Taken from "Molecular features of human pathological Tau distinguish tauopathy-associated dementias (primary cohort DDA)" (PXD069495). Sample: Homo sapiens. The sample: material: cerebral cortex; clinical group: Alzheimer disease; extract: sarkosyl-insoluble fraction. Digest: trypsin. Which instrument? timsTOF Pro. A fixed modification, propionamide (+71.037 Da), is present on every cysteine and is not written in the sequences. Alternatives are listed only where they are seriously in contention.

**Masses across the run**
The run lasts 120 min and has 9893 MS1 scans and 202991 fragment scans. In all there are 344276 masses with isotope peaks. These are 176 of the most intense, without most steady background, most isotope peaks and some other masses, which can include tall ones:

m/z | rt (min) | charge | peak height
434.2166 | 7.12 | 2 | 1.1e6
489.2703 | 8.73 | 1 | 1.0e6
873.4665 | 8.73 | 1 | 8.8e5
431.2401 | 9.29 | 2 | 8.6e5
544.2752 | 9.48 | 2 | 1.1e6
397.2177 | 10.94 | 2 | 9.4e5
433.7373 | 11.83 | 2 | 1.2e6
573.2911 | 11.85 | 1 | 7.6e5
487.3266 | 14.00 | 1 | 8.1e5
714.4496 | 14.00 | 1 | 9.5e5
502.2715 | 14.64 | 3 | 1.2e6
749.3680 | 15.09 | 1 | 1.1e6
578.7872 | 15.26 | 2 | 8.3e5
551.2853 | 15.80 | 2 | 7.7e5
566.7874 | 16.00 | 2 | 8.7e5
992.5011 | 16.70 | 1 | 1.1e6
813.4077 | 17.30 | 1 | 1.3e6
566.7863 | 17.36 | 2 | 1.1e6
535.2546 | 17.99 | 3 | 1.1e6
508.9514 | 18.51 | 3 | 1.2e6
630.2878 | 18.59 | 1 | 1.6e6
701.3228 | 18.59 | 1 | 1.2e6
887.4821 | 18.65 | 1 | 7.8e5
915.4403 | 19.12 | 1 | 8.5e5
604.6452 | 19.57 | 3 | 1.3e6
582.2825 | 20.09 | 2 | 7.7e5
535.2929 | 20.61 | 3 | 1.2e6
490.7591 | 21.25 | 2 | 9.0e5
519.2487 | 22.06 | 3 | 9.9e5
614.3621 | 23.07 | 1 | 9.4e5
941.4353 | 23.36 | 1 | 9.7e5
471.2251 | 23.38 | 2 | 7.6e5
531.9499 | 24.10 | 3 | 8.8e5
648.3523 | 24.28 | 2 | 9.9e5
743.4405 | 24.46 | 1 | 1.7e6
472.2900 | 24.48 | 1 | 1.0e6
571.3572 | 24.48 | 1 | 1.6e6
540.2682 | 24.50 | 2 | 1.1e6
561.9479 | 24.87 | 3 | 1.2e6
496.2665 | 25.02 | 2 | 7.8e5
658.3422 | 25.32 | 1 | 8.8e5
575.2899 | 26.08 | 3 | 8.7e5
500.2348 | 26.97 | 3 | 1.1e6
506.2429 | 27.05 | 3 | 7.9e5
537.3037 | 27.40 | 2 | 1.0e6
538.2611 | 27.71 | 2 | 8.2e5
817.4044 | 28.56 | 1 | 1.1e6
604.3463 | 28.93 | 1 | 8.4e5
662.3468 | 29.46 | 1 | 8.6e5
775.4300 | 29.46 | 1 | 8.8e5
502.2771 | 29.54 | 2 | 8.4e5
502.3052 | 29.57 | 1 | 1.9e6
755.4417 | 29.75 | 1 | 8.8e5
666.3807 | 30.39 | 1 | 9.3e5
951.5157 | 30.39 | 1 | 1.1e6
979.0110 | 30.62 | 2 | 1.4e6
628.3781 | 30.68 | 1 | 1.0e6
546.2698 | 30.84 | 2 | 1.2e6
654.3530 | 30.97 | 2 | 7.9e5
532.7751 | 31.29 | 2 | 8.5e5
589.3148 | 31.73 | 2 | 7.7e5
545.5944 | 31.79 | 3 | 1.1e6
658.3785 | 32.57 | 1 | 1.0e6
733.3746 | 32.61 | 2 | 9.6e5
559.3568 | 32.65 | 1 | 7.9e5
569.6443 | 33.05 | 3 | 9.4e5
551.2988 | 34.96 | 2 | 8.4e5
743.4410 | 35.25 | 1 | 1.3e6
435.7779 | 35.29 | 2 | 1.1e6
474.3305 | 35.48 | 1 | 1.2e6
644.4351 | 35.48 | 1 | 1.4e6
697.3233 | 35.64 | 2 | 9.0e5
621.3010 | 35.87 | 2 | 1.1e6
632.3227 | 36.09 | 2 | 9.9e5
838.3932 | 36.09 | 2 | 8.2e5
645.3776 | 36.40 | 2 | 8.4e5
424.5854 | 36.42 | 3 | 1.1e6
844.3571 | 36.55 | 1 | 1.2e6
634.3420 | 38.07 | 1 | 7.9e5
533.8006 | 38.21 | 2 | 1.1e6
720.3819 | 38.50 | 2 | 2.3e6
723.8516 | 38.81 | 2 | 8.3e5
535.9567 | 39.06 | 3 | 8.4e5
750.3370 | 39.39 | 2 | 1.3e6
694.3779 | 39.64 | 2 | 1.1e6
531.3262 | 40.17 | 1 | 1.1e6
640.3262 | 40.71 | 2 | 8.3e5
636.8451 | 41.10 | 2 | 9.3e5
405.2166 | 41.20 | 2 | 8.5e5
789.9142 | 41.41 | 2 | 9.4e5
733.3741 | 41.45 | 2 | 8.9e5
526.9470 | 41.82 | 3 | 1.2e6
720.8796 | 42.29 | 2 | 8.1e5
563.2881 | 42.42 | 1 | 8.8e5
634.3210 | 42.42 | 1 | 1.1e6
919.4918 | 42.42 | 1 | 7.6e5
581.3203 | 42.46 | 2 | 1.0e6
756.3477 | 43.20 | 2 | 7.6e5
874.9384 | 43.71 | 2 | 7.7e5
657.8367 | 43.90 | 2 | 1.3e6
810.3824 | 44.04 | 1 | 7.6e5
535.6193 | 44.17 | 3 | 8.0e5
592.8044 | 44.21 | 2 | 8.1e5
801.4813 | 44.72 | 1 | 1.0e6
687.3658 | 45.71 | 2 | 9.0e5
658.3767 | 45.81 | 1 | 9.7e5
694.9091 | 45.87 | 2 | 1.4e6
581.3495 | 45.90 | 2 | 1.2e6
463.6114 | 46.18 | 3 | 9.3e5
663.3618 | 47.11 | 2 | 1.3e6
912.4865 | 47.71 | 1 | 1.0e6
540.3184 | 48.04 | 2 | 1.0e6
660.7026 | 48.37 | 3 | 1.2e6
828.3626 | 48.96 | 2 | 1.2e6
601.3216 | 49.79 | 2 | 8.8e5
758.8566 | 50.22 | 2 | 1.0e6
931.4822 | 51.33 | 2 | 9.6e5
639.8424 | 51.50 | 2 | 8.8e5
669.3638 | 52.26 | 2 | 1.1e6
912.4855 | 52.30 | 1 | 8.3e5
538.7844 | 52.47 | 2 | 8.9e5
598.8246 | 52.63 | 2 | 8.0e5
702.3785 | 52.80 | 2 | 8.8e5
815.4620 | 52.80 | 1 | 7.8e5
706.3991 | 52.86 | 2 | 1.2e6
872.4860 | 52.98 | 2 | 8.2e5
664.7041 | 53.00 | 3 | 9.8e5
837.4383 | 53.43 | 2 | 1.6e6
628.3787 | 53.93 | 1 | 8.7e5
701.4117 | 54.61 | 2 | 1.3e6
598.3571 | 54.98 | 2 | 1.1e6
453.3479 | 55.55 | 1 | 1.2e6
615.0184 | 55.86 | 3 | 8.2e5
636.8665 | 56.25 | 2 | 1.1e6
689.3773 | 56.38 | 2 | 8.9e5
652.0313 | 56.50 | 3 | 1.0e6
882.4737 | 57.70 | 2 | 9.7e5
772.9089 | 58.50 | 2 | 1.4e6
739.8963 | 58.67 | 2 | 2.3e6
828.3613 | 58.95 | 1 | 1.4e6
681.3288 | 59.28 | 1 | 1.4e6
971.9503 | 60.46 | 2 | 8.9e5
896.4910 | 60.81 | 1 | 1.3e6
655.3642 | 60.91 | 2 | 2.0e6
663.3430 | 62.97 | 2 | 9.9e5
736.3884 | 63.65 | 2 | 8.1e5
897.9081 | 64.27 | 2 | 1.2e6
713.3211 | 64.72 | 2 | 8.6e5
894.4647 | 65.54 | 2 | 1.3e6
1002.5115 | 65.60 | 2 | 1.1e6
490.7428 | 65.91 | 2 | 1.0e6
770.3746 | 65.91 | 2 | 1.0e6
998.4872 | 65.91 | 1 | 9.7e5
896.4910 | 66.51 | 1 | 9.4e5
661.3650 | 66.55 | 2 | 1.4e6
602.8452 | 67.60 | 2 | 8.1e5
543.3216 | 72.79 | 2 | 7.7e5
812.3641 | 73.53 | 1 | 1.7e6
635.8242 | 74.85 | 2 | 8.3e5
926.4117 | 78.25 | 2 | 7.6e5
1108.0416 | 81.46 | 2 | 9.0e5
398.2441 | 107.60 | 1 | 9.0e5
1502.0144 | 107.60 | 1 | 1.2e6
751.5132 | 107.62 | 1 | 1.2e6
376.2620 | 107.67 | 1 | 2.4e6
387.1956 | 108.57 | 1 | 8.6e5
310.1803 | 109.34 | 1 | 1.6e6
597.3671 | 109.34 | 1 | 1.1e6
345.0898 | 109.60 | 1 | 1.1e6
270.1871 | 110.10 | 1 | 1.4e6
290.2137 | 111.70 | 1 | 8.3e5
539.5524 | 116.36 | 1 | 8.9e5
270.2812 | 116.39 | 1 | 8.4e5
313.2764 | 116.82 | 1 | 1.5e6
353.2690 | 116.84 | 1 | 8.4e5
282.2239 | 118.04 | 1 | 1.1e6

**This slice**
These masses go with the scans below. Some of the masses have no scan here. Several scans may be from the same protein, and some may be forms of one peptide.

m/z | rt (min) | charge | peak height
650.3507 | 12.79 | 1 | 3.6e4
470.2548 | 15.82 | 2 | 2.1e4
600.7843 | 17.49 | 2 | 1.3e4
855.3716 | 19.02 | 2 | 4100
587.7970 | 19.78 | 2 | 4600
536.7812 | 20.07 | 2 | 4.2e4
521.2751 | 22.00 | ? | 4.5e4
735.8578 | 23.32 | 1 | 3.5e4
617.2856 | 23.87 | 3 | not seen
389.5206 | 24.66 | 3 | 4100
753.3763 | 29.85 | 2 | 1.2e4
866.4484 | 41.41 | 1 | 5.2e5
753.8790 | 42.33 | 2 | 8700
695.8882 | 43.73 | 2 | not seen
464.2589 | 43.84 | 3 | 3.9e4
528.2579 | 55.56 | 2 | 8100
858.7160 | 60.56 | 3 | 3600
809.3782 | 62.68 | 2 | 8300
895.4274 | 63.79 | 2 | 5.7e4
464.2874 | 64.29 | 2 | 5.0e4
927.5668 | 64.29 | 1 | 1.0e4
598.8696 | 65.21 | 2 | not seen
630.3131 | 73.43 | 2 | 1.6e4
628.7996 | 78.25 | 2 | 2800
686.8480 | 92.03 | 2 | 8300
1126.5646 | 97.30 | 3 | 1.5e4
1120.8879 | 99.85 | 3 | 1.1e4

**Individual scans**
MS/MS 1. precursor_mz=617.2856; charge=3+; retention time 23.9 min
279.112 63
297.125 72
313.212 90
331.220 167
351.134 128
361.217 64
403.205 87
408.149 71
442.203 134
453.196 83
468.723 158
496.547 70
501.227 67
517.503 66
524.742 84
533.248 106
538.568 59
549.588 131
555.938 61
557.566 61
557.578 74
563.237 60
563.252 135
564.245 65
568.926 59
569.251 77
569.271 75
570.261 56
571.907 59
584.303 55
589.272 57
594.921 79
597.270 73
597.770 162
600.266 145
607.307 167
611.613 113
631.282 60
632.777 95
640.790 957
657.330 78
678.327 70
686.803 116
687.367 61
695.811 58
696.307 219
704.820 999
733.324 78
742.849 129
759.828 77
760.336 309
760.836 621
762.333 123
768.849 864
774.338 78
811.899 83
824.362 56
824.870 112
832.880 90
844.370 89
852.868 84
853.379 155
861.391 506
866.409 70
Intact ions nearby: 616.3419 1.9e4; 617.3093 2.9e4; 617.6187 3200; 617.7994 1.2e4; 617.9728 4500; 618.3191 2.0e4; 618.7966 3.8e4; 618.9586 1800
Identified fragments: 297.13 b(4)-NH3, 313.21 y(2)-H2O, 331.22 y(2), 403.21 y(6)++, 442.20 b(5), 468.72 y(7)++, 533.25 y(8)++, 570.26 b(6), 597.27 y(9)++, 611.61 precursor-NH3+++, 640.79 y(10)++, 657.33 y(5)-NH3, 695.81 y(11)-H2O++, 696.31 y(11)-NH3++, 704.82 y(11)++, 760.34 y(12)-NH3++, 768.85 y(12)++, 824.36 y(13)-NH3++, 832.88 y(13)++, 852.87 y(14)-NH3++, 861.39 y(14)++
Suggested sequence: GAGQQQSQEMMEVDRR - 0.99
Source protein: Protein phosphatase 1 regulatory subunit 7 (PPP1R7, Q15435)

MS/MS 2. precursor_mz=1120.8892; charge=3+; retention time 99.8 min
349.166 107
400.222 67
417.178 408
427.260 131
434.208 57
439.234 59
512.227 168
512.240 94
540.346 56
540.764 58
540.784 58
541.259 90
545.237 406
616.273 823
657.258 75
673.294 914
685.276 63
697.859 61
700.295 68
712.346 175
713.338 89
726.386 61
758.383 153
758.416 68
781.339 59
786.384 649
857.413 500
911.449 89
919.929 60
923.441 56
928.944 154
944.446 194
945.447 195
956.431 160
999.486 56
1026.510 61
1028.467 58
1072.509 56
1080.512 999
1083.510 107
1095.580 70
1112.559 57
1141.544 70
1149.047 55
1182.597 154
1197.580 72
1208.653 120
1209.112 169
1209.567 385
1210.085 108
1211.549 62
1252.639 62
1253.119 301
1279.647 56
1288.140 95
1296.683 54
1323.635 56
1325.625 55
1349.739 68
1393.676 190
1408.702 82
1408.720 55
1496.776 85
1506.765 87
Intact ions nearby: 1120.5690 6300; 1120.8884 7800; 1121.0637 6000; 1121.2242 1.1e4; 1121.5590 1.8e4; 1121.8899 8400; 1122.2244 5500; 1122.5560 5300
Identified fragments: 349.17 y(2), 417.18 b(4), 512.23 y(3), 540.76 y(9)++, 545.24 b(5), 616.27 b(6), 673.29 b(7), 685.28 internal PENSEQ, 712.35 y(5), 758.38 a(8), 786.38 b(8), 857.41 b(9), 944.45 b(10), 945.45 b(10) isotope, 1080.51 y(9), 1209.11 y(21)++, 1209.57 y(10), 1252.64 y(22)++, 1279.65 y(23)-NH3++, 1288.14 y(23)++, 1393.68 y(12), 1408.70 y(26)++, 1506.77 y(13)
Suggested sequence: [-17.0265]-QAAYQAGLASPENSEQLIIALEPEAASIYCR - 0.90
Source protein: Heat shock 70 kDa protein 12A (HSPA12A, O43301)

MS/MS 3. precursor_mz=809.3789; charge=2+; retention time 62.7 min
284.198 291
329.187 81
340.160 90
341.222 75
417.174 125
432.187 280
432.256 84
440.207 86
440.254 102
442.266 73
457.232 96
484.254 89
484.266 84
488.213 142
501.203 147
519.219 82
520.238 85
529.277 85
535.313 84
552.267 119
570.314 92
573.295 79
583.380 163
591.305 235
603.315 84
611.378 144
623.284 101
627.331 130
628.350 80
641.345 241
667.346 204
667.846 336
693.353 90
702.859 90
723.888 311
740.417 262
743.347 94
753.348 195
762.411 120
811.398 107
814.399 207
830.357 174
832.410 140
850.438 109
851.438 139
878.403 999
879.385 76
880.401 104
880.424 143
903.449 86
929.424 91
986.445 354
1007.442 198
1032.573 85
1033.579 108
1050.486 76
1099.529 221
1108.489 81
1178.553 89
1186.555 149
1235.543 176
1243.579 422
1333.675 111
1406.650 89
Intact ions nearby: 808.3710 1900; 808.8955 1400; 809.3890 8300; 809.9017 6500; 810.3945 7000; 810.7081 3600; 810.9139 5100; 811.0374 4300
Identified fragments: 432.19 b(5), 501.20 b(6)-H2O, 519.22 b(6), 552.27 y(4), 743.35 y(13)-H2O++, 830.36 y(6), 929.42 y(7), 986.45 y(8), 1099.53 y(9), 1186.56 y(10), 1243.58 y(11), 1406.65 y(12)
Suggested sequence: GGPYGSLGVDYEFEK - 0.99
Source protein: Heat shock 70 kDa protein 12A (HSPA12A, O43301)

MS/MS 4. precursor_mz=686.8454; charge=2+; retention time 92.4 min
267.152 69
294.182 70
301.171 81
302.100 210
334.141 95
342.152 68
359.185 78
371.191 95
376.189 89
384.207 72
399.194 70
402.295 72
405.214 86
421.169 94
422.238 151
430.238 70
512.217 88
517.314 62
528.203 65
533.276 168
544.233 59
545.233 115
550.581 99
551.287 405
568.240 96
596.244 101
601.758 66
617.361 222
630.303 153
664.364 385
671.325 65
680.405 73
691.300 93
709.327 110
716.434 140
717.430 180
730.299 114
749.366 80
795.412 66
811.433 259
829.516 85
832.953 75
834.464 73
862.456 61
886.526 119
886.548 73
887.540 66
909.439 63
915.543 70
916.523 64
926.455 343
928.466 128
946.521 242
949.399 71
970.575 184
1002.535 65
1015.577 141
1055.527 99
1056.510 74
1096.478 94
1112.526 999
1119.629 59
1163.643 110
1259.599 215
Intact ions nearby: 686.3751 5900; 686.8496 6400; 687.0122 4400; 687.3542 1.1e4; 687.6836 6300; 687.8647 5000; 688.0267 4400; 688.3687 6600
Identified fragments: 294.18 y(2), 302.10 internal GED, 334.14 internal FGE, 371.19 internal IEQ, 376.19 internal DFI, 405.21 y(3)-NH3, 422.24 y(3), 533.28 y(4)-H2O, 544.23 b(5)-H2O, 551.29 y(4), 630.30 y(10)++, 664.36 y(5), 691.30 b(6)-H2O, 709.33 b(6), 811.43 y(6), 909.44 y(7)-NH3, 926.46 y(7), 1112.53 y(9), 1259.60 y(10)
Suggested sequence: IFGEDFIEQFK - 0.99
Source protein: Heat shock 70 kDa protein 12A (HSPA12A, O43301)

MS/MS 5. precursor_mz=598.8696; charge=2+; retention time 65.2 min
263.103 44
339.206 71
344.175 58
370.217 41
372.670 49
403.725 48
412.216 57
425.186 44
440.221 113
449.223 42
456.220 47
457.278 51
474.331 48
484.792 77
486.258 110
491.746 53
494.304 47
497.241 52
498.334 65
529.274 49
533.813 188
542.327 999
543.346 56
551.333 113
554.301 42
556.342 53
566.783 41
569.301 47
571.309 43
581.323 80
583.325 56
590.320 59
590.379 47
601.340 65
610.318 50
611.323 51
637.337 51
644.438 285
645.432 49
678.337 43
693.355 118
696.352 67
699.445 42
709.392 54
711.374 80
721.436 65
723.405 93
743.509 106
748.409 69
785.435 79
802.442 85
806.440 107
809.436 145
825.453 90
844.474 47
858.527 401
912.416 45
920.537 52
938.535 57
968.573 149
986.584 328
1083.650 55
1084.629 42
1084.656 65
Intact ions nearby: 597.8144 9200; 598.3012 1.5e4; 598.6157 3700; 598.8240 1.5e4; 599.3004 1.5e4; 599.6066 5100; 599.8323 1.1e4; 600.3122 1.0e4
Identified fragments: 339.21 b(3), 474.33 y(4), 484.79 y(9)-H2O++, 497.24 internal PQDVG, 533.81 y(10)-NH3++, 542.33 y(10)++, 610.32 b(6), 644.44 y(6), 723.41 b(7), 743.51 y(7), 806.44 b(8)-H2O, 858.53 y(8), 968.57 y(9)-H2O, 986.58 y(9), 1083.65 y(10), 1084.66 y(10) isotope
Suggested sequence: IPQDVGLTILK - 0.99
Source protein: Heat shock 70 kDa protein 12A (HSPA12A, O43301)

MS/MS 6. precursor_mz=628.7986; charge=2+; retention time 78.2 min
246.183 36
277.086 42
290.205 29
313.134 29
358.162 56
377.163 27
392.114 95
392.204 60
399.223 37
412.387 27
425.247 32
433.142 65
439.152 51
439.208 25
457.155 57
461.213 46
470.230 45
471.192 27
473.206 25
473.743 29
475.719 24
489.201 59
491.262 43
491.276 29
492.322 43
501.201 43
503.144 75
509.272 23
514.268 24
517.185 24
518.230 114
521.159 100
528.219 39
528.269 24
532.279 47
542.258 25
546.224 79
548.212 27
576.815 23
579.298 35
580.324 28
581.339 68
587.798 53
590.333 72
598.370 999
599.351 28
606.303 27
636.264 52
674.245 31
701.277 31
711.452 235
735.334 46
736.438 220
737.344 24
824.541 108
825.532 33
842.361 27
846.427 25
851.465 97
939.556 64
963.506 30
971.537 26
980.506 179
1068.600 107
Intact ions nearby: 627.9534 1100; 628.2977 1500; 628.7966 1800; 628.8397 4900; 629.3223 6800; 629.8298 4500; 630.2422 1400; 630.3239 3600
Identified fragments: 246.18 y(2), 277.09 b(2), 457.16 b(4)-CH4SO, 492.32 y(4), 503.14 b(4)-H2O, 521.16 b(4), 701.28 b(6)-CH4SO, 736.44 y(6), 851.47 y(7), 980.51 y(8)
Suggested sequence: [+42.0106]-SM[+15.9949]EDPFFVVK - 0.99
Source protein: Syntaxin-6 (STX6, O43752)
Further peaks fit a co-eluting peptide: GMEDLIPLVNR, 2+, precursor 628.84. Ions: 433.14 b(4), 546.22 b(5), 598.37 y(5), 711.45 y(6), 824.54 y(7), 1068.60 y(9)

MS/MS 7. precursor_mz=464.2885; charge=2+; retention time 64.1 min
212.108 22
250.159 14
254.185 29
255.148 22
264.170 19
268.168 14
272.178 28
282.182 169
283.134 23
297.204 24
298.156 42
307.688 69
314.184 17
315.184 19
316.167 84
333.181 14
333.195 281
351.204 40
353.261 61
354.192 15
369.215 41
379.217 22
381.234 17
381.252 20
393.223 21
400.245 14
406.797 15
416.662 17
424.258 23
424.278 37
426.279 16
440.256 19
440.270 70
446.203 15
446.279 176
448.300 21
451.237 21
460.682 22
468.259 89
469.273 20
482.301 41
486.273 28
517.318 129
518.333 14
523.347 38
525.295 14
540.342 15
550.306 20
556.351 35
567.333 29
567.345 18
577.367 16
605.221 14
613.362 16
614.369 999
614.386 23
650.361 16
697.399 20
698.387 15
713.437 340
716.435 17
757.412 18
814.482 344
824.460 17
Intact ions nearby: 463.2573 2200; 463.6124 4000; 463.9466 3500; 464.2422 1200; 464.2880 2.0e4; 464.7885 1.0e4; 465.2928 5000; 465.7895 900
Identified fragments: 268.17 internal VPA, 282.18 internal PAI, 307.69 y(5)++, 315.18 y(2)-H2O, 316.17 y(2)-NH3, 333.20 y(2), 369.22 internal TVPA, 381.25 internal VPAI, 446.28 y(3), 482.30 b(5), 517.32 y(4), 577.37 b(6)-H2O, 614.37 y(5), 713.44 y(6), 814.48 y(7)
Suggested sequence: ITVPAIWK - 0.90; or LTVPAIWK - 0.10
Leucine and isoleucine cannot be told apart here.
Source protein: Heat shock 70 kDa protein 12A (HSPA12A, O43301) (or a close relative)

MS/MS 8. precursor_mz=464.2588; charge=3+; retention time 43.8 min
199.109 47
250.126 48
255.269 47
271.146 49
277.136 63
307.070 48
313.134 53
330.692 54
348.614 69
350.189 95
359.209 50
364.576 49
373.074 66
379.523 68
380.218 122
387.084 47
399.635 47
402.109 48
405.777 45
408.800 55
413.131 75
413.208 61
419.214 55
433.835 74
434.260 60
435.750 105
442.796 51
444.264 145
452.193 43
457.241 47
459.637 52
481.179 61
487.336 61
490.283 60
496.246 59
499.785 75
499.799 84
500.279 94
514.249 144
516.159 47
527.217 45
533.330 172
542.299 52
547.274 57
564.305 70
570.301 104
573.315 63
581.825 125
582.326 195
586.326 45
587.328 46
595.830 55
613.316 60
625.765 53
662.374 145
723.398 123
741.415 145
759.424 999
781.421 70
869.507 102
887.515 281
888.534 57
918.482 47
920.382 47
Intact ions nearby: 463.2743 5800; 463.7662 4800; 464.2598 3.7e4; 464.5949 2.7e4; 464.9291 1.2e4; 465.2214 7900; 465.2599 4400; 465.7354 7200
Identified fragments: 380.22 y(7)++, 434.26 y(4), 435.75 y(8)-NH3++, 444.26 y(8)++, 499.79 y(9)-NH3++, 514.25 b(9)-NH3++, 533.33 y(5), 573.32 y(10)-NH3++, 581.83 y(10)++, 613.32 internal PEVSTV, 662.37 y(6), 741.42 y(7)-H2O, 759.42 y(7), 869.51 y(8)-H2O, 887.52 y(8)
Suggested sequence: DLFQKPEVSTVK - 0.99
Source protein: Heat shock 70 kDa protein 12A (HSPA12A, O43301)

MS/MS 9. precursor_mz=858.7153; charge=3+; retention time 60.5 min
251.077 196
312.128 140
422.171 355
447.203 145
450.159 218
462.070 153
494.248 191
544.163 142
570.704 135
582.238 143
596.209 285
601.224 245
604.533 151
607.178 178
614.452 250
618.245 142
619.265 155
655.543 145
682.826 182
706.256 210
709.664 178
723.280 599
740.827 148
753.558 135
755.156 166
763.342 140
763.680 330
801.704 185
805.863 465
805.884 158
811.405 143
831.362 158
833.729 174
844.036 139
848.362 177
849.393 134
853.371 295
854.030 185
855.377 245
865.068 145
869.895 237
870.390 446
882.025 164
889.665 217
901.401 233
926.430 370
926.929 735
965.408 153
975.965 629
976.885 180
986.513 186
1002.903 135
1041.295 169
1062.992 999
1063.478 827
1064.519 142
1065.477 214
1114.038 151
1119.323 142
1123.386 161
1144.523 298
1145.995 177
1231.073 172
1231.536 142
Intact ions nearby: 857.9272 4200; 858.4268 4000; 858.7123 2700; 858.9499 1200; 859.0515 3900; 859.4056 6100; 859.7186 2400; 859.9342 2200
Identified fragments: 422.17 a(4), 450.16 b(4), 607.18 b(5)-NH3, 682.83 y(11)++, 706.26 b(6)-NH3, 723.28 b(6), 805.86 y(13)++, 869.90 y(14)++, 870.39 y(14)++ isotope, 926.43 y(15)++, 926.93 y(15)++ isotope, 975.97 y(16)++, 1062.99 y(17)++, 1144.52 y(18)++
Suggested sequence: N[+0.9840]GNYCVLQMDQSYKPDENEVR - 0.80; or NGN[+0.9840]YCVLQMDQSYKPDENEVR - 0.05
The site of the modification is ambiguous.
Source protein: Bifunctional purine biosynthesis protein ATIC (ATIC, P31939)

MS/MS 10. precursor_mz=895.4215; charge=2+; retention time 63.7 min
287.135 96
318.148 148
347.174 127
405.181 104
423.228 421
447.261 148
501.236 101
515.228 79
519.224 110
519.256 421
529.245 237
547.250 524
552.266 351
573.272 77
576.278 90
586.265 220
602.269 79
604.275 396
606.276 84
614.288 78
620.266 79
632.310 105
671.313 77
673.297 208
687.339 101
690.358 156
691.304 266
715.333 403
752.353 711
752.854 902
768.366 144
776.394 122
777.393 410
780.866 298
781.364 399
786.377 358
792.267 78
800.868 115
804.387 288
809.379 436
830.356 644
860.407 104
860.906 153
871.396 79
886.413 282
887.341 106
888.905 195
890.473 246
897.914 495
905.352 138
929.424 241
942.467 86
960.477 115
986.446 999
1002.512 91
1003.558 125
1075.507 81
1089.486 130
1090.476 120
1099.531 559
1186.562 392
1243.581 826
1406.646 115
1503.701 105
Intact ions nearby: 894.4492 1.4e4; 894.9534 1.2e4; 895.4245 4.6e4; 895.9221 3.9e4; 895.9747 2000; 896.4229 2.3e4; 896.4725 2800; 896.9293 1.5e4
Relative to scan 3, the neutral mass is about 172.09 Da heavier. Recurring here: that scan's y(4), y(6), y(7), y(8), y(9), y(10), y(11) and y(12). Moved by the same mass: scan 3's b(5) to 604.28 (b(7) here), b(6) to 691.30 (b(8) here).
Identified fragments: 287.14 b(4), 423.23 y(3), 519.26 a(6), 529.25 b(6)-H2O, 547.25 b(6), 552.27 y(4), 576.28 a(7), 586.27 b(7)-H2O, 604.28 b(7), 673.30 b(8)-H2O, 691.30 b(8), 715.33 y(5), 752.35 y(13)++, 752.85 y(13)++ isotope, 776.39 a(9), 780.87 y(14)++, 781.36 y(14)++ isotope, 786.38 b(9)-H2O, 800.87 y(15)-NH3++, 804.39 b(9), 809.38 y(15)++, 830.36 y(6), 886.41 precursor-H2O++, 929.42 y(7), 942.47 b(11)-H2O, 960.48 b(11), 986.45 y(8), 1075.51 b(12), 1099.53 y(9), 1186.56 y(10), 1243.58 y(11), 1406.65 y(12), 1503.70 y(13)
Suggested sequence: ATGGPYGSLGVDYEFEK - 0.99
Source protein: Heat shock 70 kDa protein 12A (HSPA12A, O43301)

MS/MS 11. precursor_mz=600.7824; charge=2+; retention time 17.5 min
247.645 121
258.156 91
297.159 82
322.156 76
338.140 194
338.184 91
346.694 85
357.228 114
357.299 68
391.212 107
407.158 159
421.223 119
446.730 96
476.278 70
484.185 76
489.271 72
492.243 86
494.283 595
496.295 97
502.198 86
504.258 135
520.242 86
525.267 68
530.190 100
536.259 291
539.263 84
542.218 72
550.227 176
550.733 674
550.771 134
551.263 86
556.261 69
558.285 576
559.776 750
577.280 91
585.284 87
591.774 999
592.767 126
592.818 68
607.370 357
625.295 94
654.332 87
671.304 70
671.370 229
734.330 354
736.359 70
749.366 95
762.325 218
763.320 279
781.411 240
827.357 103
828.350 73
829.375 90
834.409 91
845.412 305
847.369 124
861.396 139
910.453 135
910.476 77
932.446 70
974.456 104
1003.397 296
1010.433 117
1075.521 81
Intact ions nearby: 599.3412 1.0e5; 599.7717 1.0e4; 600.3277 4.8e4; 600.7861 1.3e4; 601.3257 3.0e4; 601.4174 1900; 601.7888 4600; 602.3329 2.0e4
Identified fragments: 258.16 y(2)-CH4SO, 322.16 y(2), 338.14 b(3)-H2O, 357.23 y(3)-CH4SO, 421.22 y(3), 494.28 y(4)-CH4SO, 502.20 a(4), 504.26 y(8)-CH4SO++, 530.19 b(4), 536.26 y(8)++, 558.29 y(4), 591.77 precursor-H2O++, 607.37 y(5)-CH4SO, 671.37 y(5), 762.33 b(6)-H2O, 781.41 y(6)-CH4SO, 845.41 y(6), 861.40 b(7)-H2O, 910.45 y(7)-CH4SO, 974.46 y(7)
Suggested sequence: EPECIHVM[+15.9949]R - 0.99
Source protein: Heat shock 70 kDa protein 12A (HSPA12A, O43301)

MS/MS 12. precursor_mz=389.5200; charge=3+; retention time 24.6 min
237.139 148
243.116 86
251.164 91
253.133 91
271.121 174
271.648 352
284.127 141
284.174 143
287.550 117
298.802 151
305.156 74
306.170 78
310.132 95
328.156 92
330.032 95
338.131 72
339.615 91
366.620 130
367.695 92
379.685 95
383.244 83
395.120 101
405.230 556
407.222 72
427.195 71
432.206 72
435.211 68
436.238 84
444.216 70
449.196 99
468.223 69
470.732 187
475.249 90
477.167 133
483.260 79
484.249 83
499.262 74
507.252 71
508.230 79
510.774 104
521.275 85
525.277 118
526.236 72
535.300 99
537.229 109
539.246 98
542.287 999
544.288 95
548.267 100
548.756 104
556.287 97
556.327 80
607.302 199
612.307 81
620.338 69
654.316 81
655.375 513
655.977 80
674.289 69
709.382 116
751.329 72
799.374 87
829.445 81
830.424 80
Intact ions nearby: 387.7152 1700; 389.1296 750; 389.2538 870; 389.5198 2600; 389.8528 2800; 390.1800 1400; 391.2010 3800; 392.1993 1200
Identified fragments: 271.65 y(4)++, 338.13 b(3), 405.23 y(3), 470.73 y(7)++, 542.29 y(4), 655.38 y(5)
Suggested sequence: EPE[-18.0106]CIHVMR - 0.80; or E[-18.0106]PECIHVMR - 0.05
The site of the modification is ambiguous.
Source protein: Heat shock 70 kDa protein 12A (HSPA12A, O43301)

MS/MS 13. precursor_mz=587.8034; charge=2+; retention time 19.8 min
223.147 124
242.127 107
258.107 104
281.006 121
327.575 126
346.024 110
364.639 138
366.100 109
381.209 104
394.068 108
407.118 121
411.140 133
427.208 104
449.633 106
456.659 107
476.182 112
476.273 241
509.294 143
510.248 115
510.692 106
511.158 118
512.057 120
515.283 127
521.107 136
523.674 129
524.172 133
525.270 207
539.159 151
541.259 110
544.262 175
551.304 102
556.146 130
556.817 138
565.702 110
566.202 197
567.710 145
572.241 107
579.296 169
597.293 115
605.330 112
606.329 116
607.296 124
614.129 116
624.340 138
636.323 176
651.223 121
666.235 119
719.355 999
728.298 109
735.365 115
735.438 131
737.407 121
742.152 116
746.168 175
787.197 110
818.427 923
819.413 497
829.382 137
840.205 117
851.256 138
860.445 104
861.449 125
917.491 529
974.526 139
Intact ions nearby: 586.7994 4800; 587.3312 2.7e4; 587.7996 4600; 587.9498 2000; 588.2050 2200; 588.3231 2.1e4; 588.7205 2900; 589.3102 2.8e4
Identified fragments: 258.11 b(2), 476.27 y(4), 579.30 precursor-NH3++, 719.36 y(6), 818.43 y(7), 917.49 y(8)
Suggested sequence: EQVVNETVEK - 0.90
Source protein: Next to BRCA1 gene 1 protein (NBR1, Q14596)

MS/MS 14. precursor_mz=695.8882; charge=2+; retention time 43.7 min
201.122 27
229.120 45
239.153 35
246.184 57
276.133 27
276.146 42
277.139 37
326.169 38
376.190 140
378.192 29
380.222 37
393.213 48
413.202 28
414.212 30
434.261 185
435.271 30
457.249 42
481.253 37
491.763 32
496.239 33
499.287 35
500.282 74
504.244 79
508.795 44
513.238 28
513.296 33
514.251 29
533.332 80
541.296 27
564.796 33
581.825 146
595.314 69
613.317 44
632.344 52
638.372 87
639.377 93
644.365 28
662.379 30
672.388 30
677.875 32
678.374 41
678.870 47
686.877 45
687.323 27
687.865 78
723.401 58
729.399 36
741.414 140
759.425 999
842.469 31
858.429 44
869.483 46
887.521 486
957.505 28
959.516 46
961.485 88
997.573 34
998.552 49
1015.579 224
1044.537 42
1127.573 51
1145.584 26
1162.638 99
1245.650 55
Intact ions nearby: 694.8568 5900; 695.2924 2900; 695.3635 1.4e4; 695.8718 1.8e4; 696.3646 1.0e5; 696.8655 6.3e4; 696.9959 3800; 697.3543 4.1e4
The same neutral mass as scan 8, in a different charge state and at about the same time. The peaks in common include scan 8's y(4), y(5), y(6), y(7), y(7)++, y(8) and y(10)++.
Identified fragments: 201.12 a(2), 229.12 b(2), 246.18 y(2), 276.13 internal FQ, 326.17 internal PEV, 376.19 b(3), 380.22 y(7)++, 413.20 internal PEVS, 434.26 y(4), 499.29 y(9)-H2O++, 504.24 b(4), 514.25 b(9)-NH3++, 533.33 y(5), 581.83 y(10)++, 613.32 internal PEVSTV, 632.34 b(5), 638.37 y(11)++, 644.37 y(6)-H2O, 662.38 y(6), 686.88 precursor-H2O++, 729.40 b(6), 741.41 y(7)-H2O, 759.43 y(7), 858.43 b(7), 887.52 y(8), 957.51 b(8), 997.57 y(9)-H2O, 998.55 y(9)-NH3, 1015.58 y(9), 1044.54 b(9), 1127.57 b(10)-H2O, 1145.58 b(10), 1162.64 y(10)
Suggested sequence: DLFQKPEVSTVK - 0.99
Source protein: Heat shock 70 kDa protein 12A (HSPA12A, O43301)

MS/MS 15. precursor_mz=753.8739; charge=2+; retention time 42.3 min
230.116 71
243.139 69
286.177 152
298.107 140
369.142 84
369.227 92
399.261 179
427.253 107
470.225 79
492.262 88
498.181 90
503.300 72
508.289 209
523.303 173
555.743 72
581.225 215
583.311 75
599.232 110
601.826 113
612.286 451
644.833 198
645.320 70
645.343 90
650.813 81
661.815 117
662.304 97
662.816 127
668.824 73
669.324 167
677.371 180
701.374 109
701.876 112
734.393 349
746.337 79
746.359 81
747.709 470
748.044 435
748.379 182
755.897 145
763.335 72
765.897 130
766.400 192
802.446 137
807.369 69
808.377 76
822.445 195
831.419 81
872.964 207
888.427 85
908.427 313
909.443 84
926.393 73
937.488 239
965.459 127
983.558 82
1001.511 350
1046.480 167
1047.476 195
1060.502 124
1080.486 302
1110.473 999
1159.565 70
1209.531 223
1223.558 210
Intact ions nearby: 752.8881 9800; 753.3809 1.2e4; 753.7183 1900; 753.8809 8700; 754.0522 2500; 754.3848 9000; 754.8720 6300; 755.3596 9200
Identified fragments: 369.23 y(3), 427.25 b(4), 523.30 y(5), 661.82 y(13)++, 677.37 y(7), 734.39 y(8), 965.46 y(10), 1080.49 y(11), 1209.53 y(12)
Suggested sequence: LALEDGCGPGPGPPR - 0.99
Source protein: E3 ubiquitin-protein ligase TRIM47 (TRIM47, Q96LD4)
Further peaks fit a co-eluting peptide: TALINSTGEEVAM[+15.9949]R, 2+, precursor 754.37. Ions: 286.18 b(3), 399.26 b(4), 492.26 y(4), 807.37 y(7)

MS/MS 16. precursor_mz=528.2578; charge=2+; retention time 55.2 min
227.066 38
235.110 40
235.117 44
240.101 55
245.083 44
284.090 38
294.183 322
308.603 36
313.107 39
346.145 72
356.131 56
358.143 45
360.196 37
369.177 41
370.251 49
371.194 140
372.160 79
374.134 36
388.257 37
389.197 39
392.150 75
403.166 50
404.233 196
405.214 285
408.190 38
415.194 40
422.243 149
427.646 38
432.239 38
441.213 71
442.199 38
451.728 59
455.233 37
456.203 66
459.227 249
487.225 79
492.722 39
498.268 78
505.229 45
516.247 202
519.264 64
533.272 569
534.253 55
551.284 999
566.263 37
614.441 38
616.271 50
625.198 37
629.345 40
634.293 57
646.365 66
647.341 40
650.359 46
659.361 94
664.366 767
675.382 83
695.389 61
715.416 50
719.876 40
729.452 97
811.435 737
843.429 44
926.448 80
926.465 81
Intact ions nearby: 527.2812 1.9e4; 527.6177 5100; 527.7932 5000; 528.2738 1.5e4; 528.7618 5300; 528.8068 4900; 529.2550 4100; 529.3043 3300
Against scan 4, this peptide measures about 317.18 Da lighter. The peaks in common include scan 4's y(2), y(3), y(4), y(5), y(6) and y(7). Shifted by that mass: scan 4's b(6) to 392.15 (b(3) here).
Identified fragments: 227.07 b(2)-H2O, 294.18 y(2), 371.19 internal IEQ, 374.13 b(3)-H2O, 392.15 b(3), 404.23 y(3)-H2O, 405.21 y(3)-NH3, 422.24 y(3), 487.23 b(4)-H2O, 505.23 b(4), 533.27 y(4)-H2O, 534.25 y(4)-NH3, 551.28 y(4), 616.27 b(5)-H2O, 646.37 y(5)-H2O, 647.34 y(5)-NH3, 664.37 y(5), 811.44 y(6), 926.47 y(7)
Suggested sequence: EDFIEQFK - 0.99
Source protein: Heat shock 70 kDa protein 12A (HSPA12A, O43301)

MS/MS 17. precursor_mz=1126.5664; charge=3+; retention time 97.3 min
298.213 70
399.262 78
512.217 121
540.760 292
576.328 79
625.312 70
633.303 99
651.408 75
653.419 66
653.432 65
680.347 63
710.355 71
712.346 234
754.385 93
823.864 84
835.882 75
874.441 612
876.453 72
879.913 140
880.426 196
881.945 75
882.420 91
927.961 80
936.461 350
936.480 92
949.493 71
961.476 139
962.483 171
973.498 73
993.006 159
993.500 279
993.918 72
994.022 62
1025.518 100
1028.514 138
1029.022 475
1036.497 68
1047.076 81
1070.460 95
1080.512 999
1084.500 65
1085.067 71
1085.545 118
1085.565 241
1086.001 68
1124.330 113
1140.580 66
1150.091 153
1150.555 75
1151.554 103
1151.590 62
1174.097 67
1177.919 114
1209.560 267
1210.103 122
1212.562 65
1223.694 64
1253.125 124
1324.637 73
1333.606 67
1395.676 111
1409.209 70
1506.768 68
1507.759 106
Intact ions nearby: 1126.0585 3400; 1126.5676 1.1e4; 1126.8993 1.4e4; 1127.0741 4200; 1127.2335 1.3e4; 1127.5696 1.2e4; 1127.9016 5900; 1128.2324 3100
Compared with scan 2, the neutral mass is about 17.03 Da heavier. The peaks in common include that scan's y(5), y(9), y(9)++, y(10) and y(13). Shifted by that mass: that scan's b(6) to 633.30, b(9) to 874.44, b(10) to 961.48.
Identified fragments: 298.21 internal IIA, 540.76 y(9)++, 625.31 y(4), 633.30 b(6), 712.35 y(5), 874.44 b(9), 961.48 b(10), 1080.51 y(9), 1151.59 y(20)-H2O++, 1209.56 y(10), 1506.77 y(13), 1507.76 y(13) isotope
Suggested sequence: QAAYQAGLASPENSEQLIIALEPEAASIYCR - 0.90
Source protein: Heat shock 70 kDa protein 12A (HSPA12A, O43301)

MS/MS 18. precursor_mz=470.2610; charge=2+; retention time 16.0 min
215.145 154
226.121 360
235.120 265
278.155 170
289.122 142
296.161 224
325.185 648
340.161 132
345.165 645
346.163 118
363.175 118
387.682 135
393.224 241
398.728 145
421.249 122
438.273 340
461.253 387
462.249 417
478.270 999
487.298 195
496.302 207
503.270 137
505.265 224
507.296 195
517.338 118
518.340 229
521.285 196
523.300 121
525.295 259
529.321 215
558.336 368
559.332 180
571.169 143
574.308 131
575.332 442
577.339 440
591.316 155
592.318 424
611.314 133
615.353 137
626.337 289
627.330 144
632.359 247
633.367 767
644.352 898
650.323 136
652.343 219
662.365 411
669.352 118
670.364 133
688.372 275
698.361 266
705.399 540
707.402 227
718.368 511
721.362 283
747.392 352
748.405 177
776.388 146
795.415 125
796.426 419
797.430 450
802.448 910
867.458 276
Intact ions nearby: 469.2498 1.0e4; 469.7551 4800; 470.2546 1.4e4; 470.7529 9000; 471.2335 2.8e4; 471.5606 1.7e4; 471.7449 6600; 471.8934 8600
Identified fragments: 235.12 b(2), 278.16 y(2), 325.19 internal PQV, 345.17 b(3)-H2O, 363.18 b(3), 438.27 internal PQVL, 461.25 precursor-H2O++, 462.25 b(4), 478.27 y(4), 559.33 y(5)-H2O, 575.33 b(5), 577.34 y(5), 644.35 b(6)-H2O, 662.37 b(6), 688.37 y(6)-NH3, 705.40 y(6), 776.39 b(7)-NH3, 802.45 y(7)
Suggested sequence: HPQVLSMK - 0.99
Source protein: Bifunctional purine biosynthesis protein ATIC (ATIC, P31939)

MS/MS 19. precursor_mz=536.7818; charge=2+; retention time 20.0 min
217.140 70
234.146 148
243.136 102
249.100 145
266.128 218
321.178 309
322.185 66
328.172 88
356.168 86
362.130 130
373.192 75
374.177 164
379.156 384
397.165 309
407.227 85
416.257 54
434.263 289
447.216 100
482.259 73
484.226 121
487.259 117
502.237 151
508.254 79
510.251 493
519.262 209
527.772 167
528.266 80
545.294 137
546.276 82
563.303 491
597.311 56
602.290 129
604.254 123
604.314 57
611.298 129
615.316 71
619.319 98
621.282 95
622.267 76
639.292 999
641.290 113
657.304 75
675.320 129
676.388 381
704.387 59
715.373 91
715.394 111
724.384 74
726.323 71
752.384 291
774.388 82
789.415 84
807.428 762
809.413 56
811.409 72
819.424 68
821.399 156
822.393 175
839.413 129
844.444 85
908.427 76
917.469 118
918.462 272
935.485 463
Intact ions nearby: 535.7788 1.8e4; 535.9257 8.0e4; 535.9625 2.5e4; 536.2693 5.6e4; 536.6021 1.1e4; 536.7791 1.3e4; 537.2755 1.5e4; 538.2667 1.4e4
Identified fragments: 234.15 y(2), 243.14 internal IE, 249.10 b(2)-NH3, 266.13 b(2), 321.18 y(3), 373.19 internal QMI, 374.18 internal MIE, 379.16 b(3)-H2O, 397.17 b(3), 416.26 y(4)-H2O, 434.26 y(4), 482.26 a(4), 487.26 internal MIEL, 502.24 internal QMIE, 510.25 b(4), 527.77 precursor-H2O++, 528.27 precursor-NH3++, 545.29 y(5)-H2O, 546.28 y(5)-NH3, 563.30 y(5), 611.30 a(5), 621.28 b(5)-H2O, 622.27 b(5)-NH3, 639.29 b(5), 676.39 y(6), 724.38 a(6), 752.38 b(6), 789.42 y(7)-H2O, 807.43 y(7), 821.40 b(7)-H2O, 822.39 b(7)-NH3, 839.41 b(7), 908.43 b(8)-H2O, 917.47 y(8)-H2O, 918.46 y(8)-NH3, 935.49 y(8)
Suggested sequence: HQMIELSSK - 0.99
Source protein: Heat shock 70 kDa protein 12A (HSPA12A, O43301)

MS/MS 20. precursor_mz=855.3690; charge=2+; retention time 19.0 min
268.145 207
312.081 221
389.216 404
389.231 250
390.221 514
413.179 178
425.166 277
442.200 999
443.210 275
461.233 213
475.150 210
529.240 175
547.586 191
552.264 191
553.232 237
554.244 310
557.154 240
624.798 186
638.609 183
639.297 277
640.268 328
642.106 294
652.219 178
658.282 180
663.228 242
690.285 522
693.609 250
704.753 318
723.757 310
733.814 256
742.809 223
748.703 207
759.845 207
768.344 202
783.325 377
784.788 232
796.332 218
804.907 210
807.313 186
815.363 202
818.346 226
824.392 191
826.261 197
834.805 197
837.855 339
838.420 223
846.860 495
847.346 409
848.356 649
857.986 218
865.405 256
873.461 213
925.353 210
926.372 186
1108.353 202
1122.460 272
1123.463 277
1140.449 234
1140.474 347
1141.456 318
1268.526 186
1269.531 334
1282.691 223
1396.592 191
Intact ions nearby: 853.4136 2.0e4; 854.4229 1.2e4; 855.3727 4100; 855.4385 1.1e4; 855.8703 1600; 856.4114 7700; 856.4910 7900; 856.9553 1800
Identified fragments: 389.22 y(3), 442.20 b(5), 553.23 b(6)-NH3, 639.30 b(7)-H2O, 640.27 b(7)-NH3, 690.29 y(11)-NH3++, 796.33 y(6), 818.35 y(14)-NH3++, 846.86 precursor-NH3++, 1122.46 y(9)-H2O, 1123.46 y(9)-H2O isotope, 1140.47 y(9), 1268.53 y(10), 1396.59 y(11)
Suggested sequence: GAGQQQSQEM[+15.9949]MEVDR - 0.60; or GAGQQQSQEMM[+15.9949]EVDR - 0.30
The site of the modification is ambiguous.
Source protein: Protein phosphatase 1 regulatory subunit 7 (PPP1R7, Q15435)

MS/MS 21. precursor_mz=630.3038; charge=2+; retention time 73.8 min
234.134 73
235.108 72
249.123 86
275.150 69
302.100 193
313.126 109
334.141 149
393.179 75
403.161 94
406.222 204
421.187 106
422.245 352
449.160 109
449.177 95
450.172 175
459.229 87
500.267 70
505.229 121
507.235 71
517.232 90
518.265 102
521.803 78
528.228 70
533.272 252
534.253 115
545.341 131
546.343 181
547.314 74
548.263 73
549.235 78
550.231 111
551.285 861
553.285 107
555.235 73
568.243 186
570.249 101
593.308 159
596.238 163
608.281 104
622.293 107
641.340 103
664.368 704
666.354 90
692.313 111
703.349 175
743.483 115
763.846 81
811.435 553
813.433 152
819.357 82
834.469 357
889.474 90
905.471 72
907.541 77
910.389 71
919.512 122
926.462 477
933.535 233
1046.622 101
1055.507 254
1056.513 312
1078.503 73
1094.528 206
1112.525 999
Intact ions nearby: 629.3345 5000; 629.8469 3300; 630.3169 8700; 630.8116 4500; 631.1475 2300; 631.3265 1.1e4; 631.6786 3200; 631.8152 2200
Relative to scan 4, the neutral mass is about 113.08 Da lighter. The peaks in common include scan 4's y(3), y(4), y(5), y(6), y(7) and y(9). Moved by the same mass: scan 4's b(6) to 596.24 (b(5) here).
Identified fragments: 302.10 internal GED, 334.14 b(3), 406.22 y(6)++, 422.25 y(3), 505.23 internal EDFI, 518.27 internal FIEQ, 533.27 y(4)-H2O, 534.25 y(4)-NH3, 551.29 y(4), 568.24 a(5), 596.24 b(5), 664.37 y(5), 811.44 y(6), 926.46 y(7), 1055.51 y(8), 1056.51 y(8) isotope, 1094.53 y(9)-H2O, 1112.53 y(9)
Suggested sequence: FGEDFIEQFK - 0.99
Source protein: Heat shock 70 kDa protein 12A (HSPA12A, O43301)

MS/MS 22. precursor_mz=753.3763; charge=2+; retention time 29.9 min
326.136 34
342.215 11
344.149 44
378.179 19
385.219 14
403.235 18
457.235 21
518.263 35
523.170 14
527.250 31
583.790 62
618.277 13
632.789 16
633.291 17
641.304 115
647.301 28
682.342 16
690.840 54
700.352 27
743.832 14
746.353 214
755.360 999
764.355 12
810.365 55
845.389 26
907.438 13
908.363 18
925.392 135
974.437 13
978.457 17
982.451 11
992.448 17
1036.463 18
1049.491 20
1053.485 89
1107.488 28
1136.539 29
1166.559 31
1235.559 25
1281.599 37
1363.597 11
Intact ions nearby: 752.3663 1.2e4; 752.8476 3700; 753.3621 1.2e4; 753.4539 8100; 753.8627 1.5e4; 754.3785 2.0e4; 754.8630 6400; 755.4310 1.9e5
Identified fragments: 457.24 b(5), 978.46 y(8), 1049.49 y(9), 1136.54 y(10)
Suggested sequence: VGNVSAACTSQELR - 0.65
Source protein: RNA-binding protein 14 (RBM14, Q96PK6), if the peptide is right

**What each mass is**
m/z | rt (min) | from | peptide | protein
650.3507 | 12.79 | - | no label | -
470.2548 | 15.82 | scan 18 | HPQVLSMK | ATIC
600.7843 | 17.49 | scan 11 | EPECIHVM[+15.9949]R | HSPA12A
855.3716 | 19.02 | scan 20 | GAGQQQSQEM[+15.9949]MEVDR (site uncertain) | PPP1R7
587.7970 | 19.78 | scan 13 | EQVVNETVEK | NBR1
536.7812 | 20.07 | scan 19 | HQMIELSSK | HSPA12A
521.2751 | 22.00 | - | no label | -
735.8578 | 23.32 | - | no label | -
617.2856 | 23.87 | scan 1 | GAGQQQSQEMMEVDRR | PPP1R7
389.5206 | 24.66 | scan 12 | EPE[-18.0106]CIHVMR (site uncertain) | HSPA12A
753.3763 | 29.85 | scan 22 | VGNVSAACTSQELR (uncertain) | RBM14, if the peptide is right
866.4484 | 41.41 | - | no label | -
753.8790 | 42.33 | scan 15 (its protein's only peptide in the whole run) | LALEDGCGPGPGPPR | TRIM47 (rests on one peptide)
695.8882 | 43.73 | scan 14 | DLFQKPEVSTVK | HSPA12A
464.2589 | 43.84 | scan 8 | DLFQKPEVSTVK | HSPA12A
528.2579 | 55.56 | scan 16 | EDFIEQFK | HSPA12A
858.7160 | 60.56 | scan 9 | N[+0.9840]GNYCVLQMDQSYKPDENEVR (site uncertain) | ATIC
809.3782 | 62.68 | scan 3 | GGPYGSLGVDYEFEK | HSPA12A
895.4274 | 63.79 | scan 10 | ATGGPYGSLGVDYEFEK | HSPA12A
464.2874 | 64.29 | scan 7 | ITVPAIWK | HSPA12A (or a close relative)
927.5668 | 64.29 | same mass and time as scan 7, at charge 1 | ITVPAIWK | HSPA12A (or a close relative)
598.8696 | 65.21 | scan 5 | IPQDVGLTILK | HSPA12A
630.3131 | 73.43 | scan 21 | FGEDFIEQFK | HSPA12A
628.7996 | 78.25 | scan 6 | [+42.0106]-SM[+15.9949]EDPFFVVK | STX6
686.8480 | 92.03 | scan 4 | IFGEDFIEQFK | HSPA12A
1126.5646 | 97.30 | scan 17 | QAAYQAGLASPENSEQLIIALEPEAASIYCR | HSPA12A
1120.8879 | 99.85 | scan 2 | [-17.0265]-QAAYQAGLASPENSEQLIIALEPEAASIYCR | HSPA12A

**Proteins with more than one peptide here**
- Scans 1 and 20: 2 peptides of Protein phosphatase 1 regulatory subunit 7 (PPP1R7, Q15435). These scans cover residues 6-21 of its 360 residues.
- Scans 2, 3, 4, 5, 7, 8, 10, 11, 12, 14, 16, 17, 19 and 21: 11 peptides of Heat shock 70 kDa protein 12A (HSPA12A, O43301). These scans cover residues 77-85, 201-208, 217-247, 252-260, 341-357, 362-372, 465-476 and 506-516 of its 675 residues. 1 of the peptides could also come from a close relative.
- Scans 9 and 18: 2 peptides of Bifunctional purine biosynthesis protein ATIC (ATIC, P31939). These scans cover residues 359-379 and 470-477 of its 592 residues.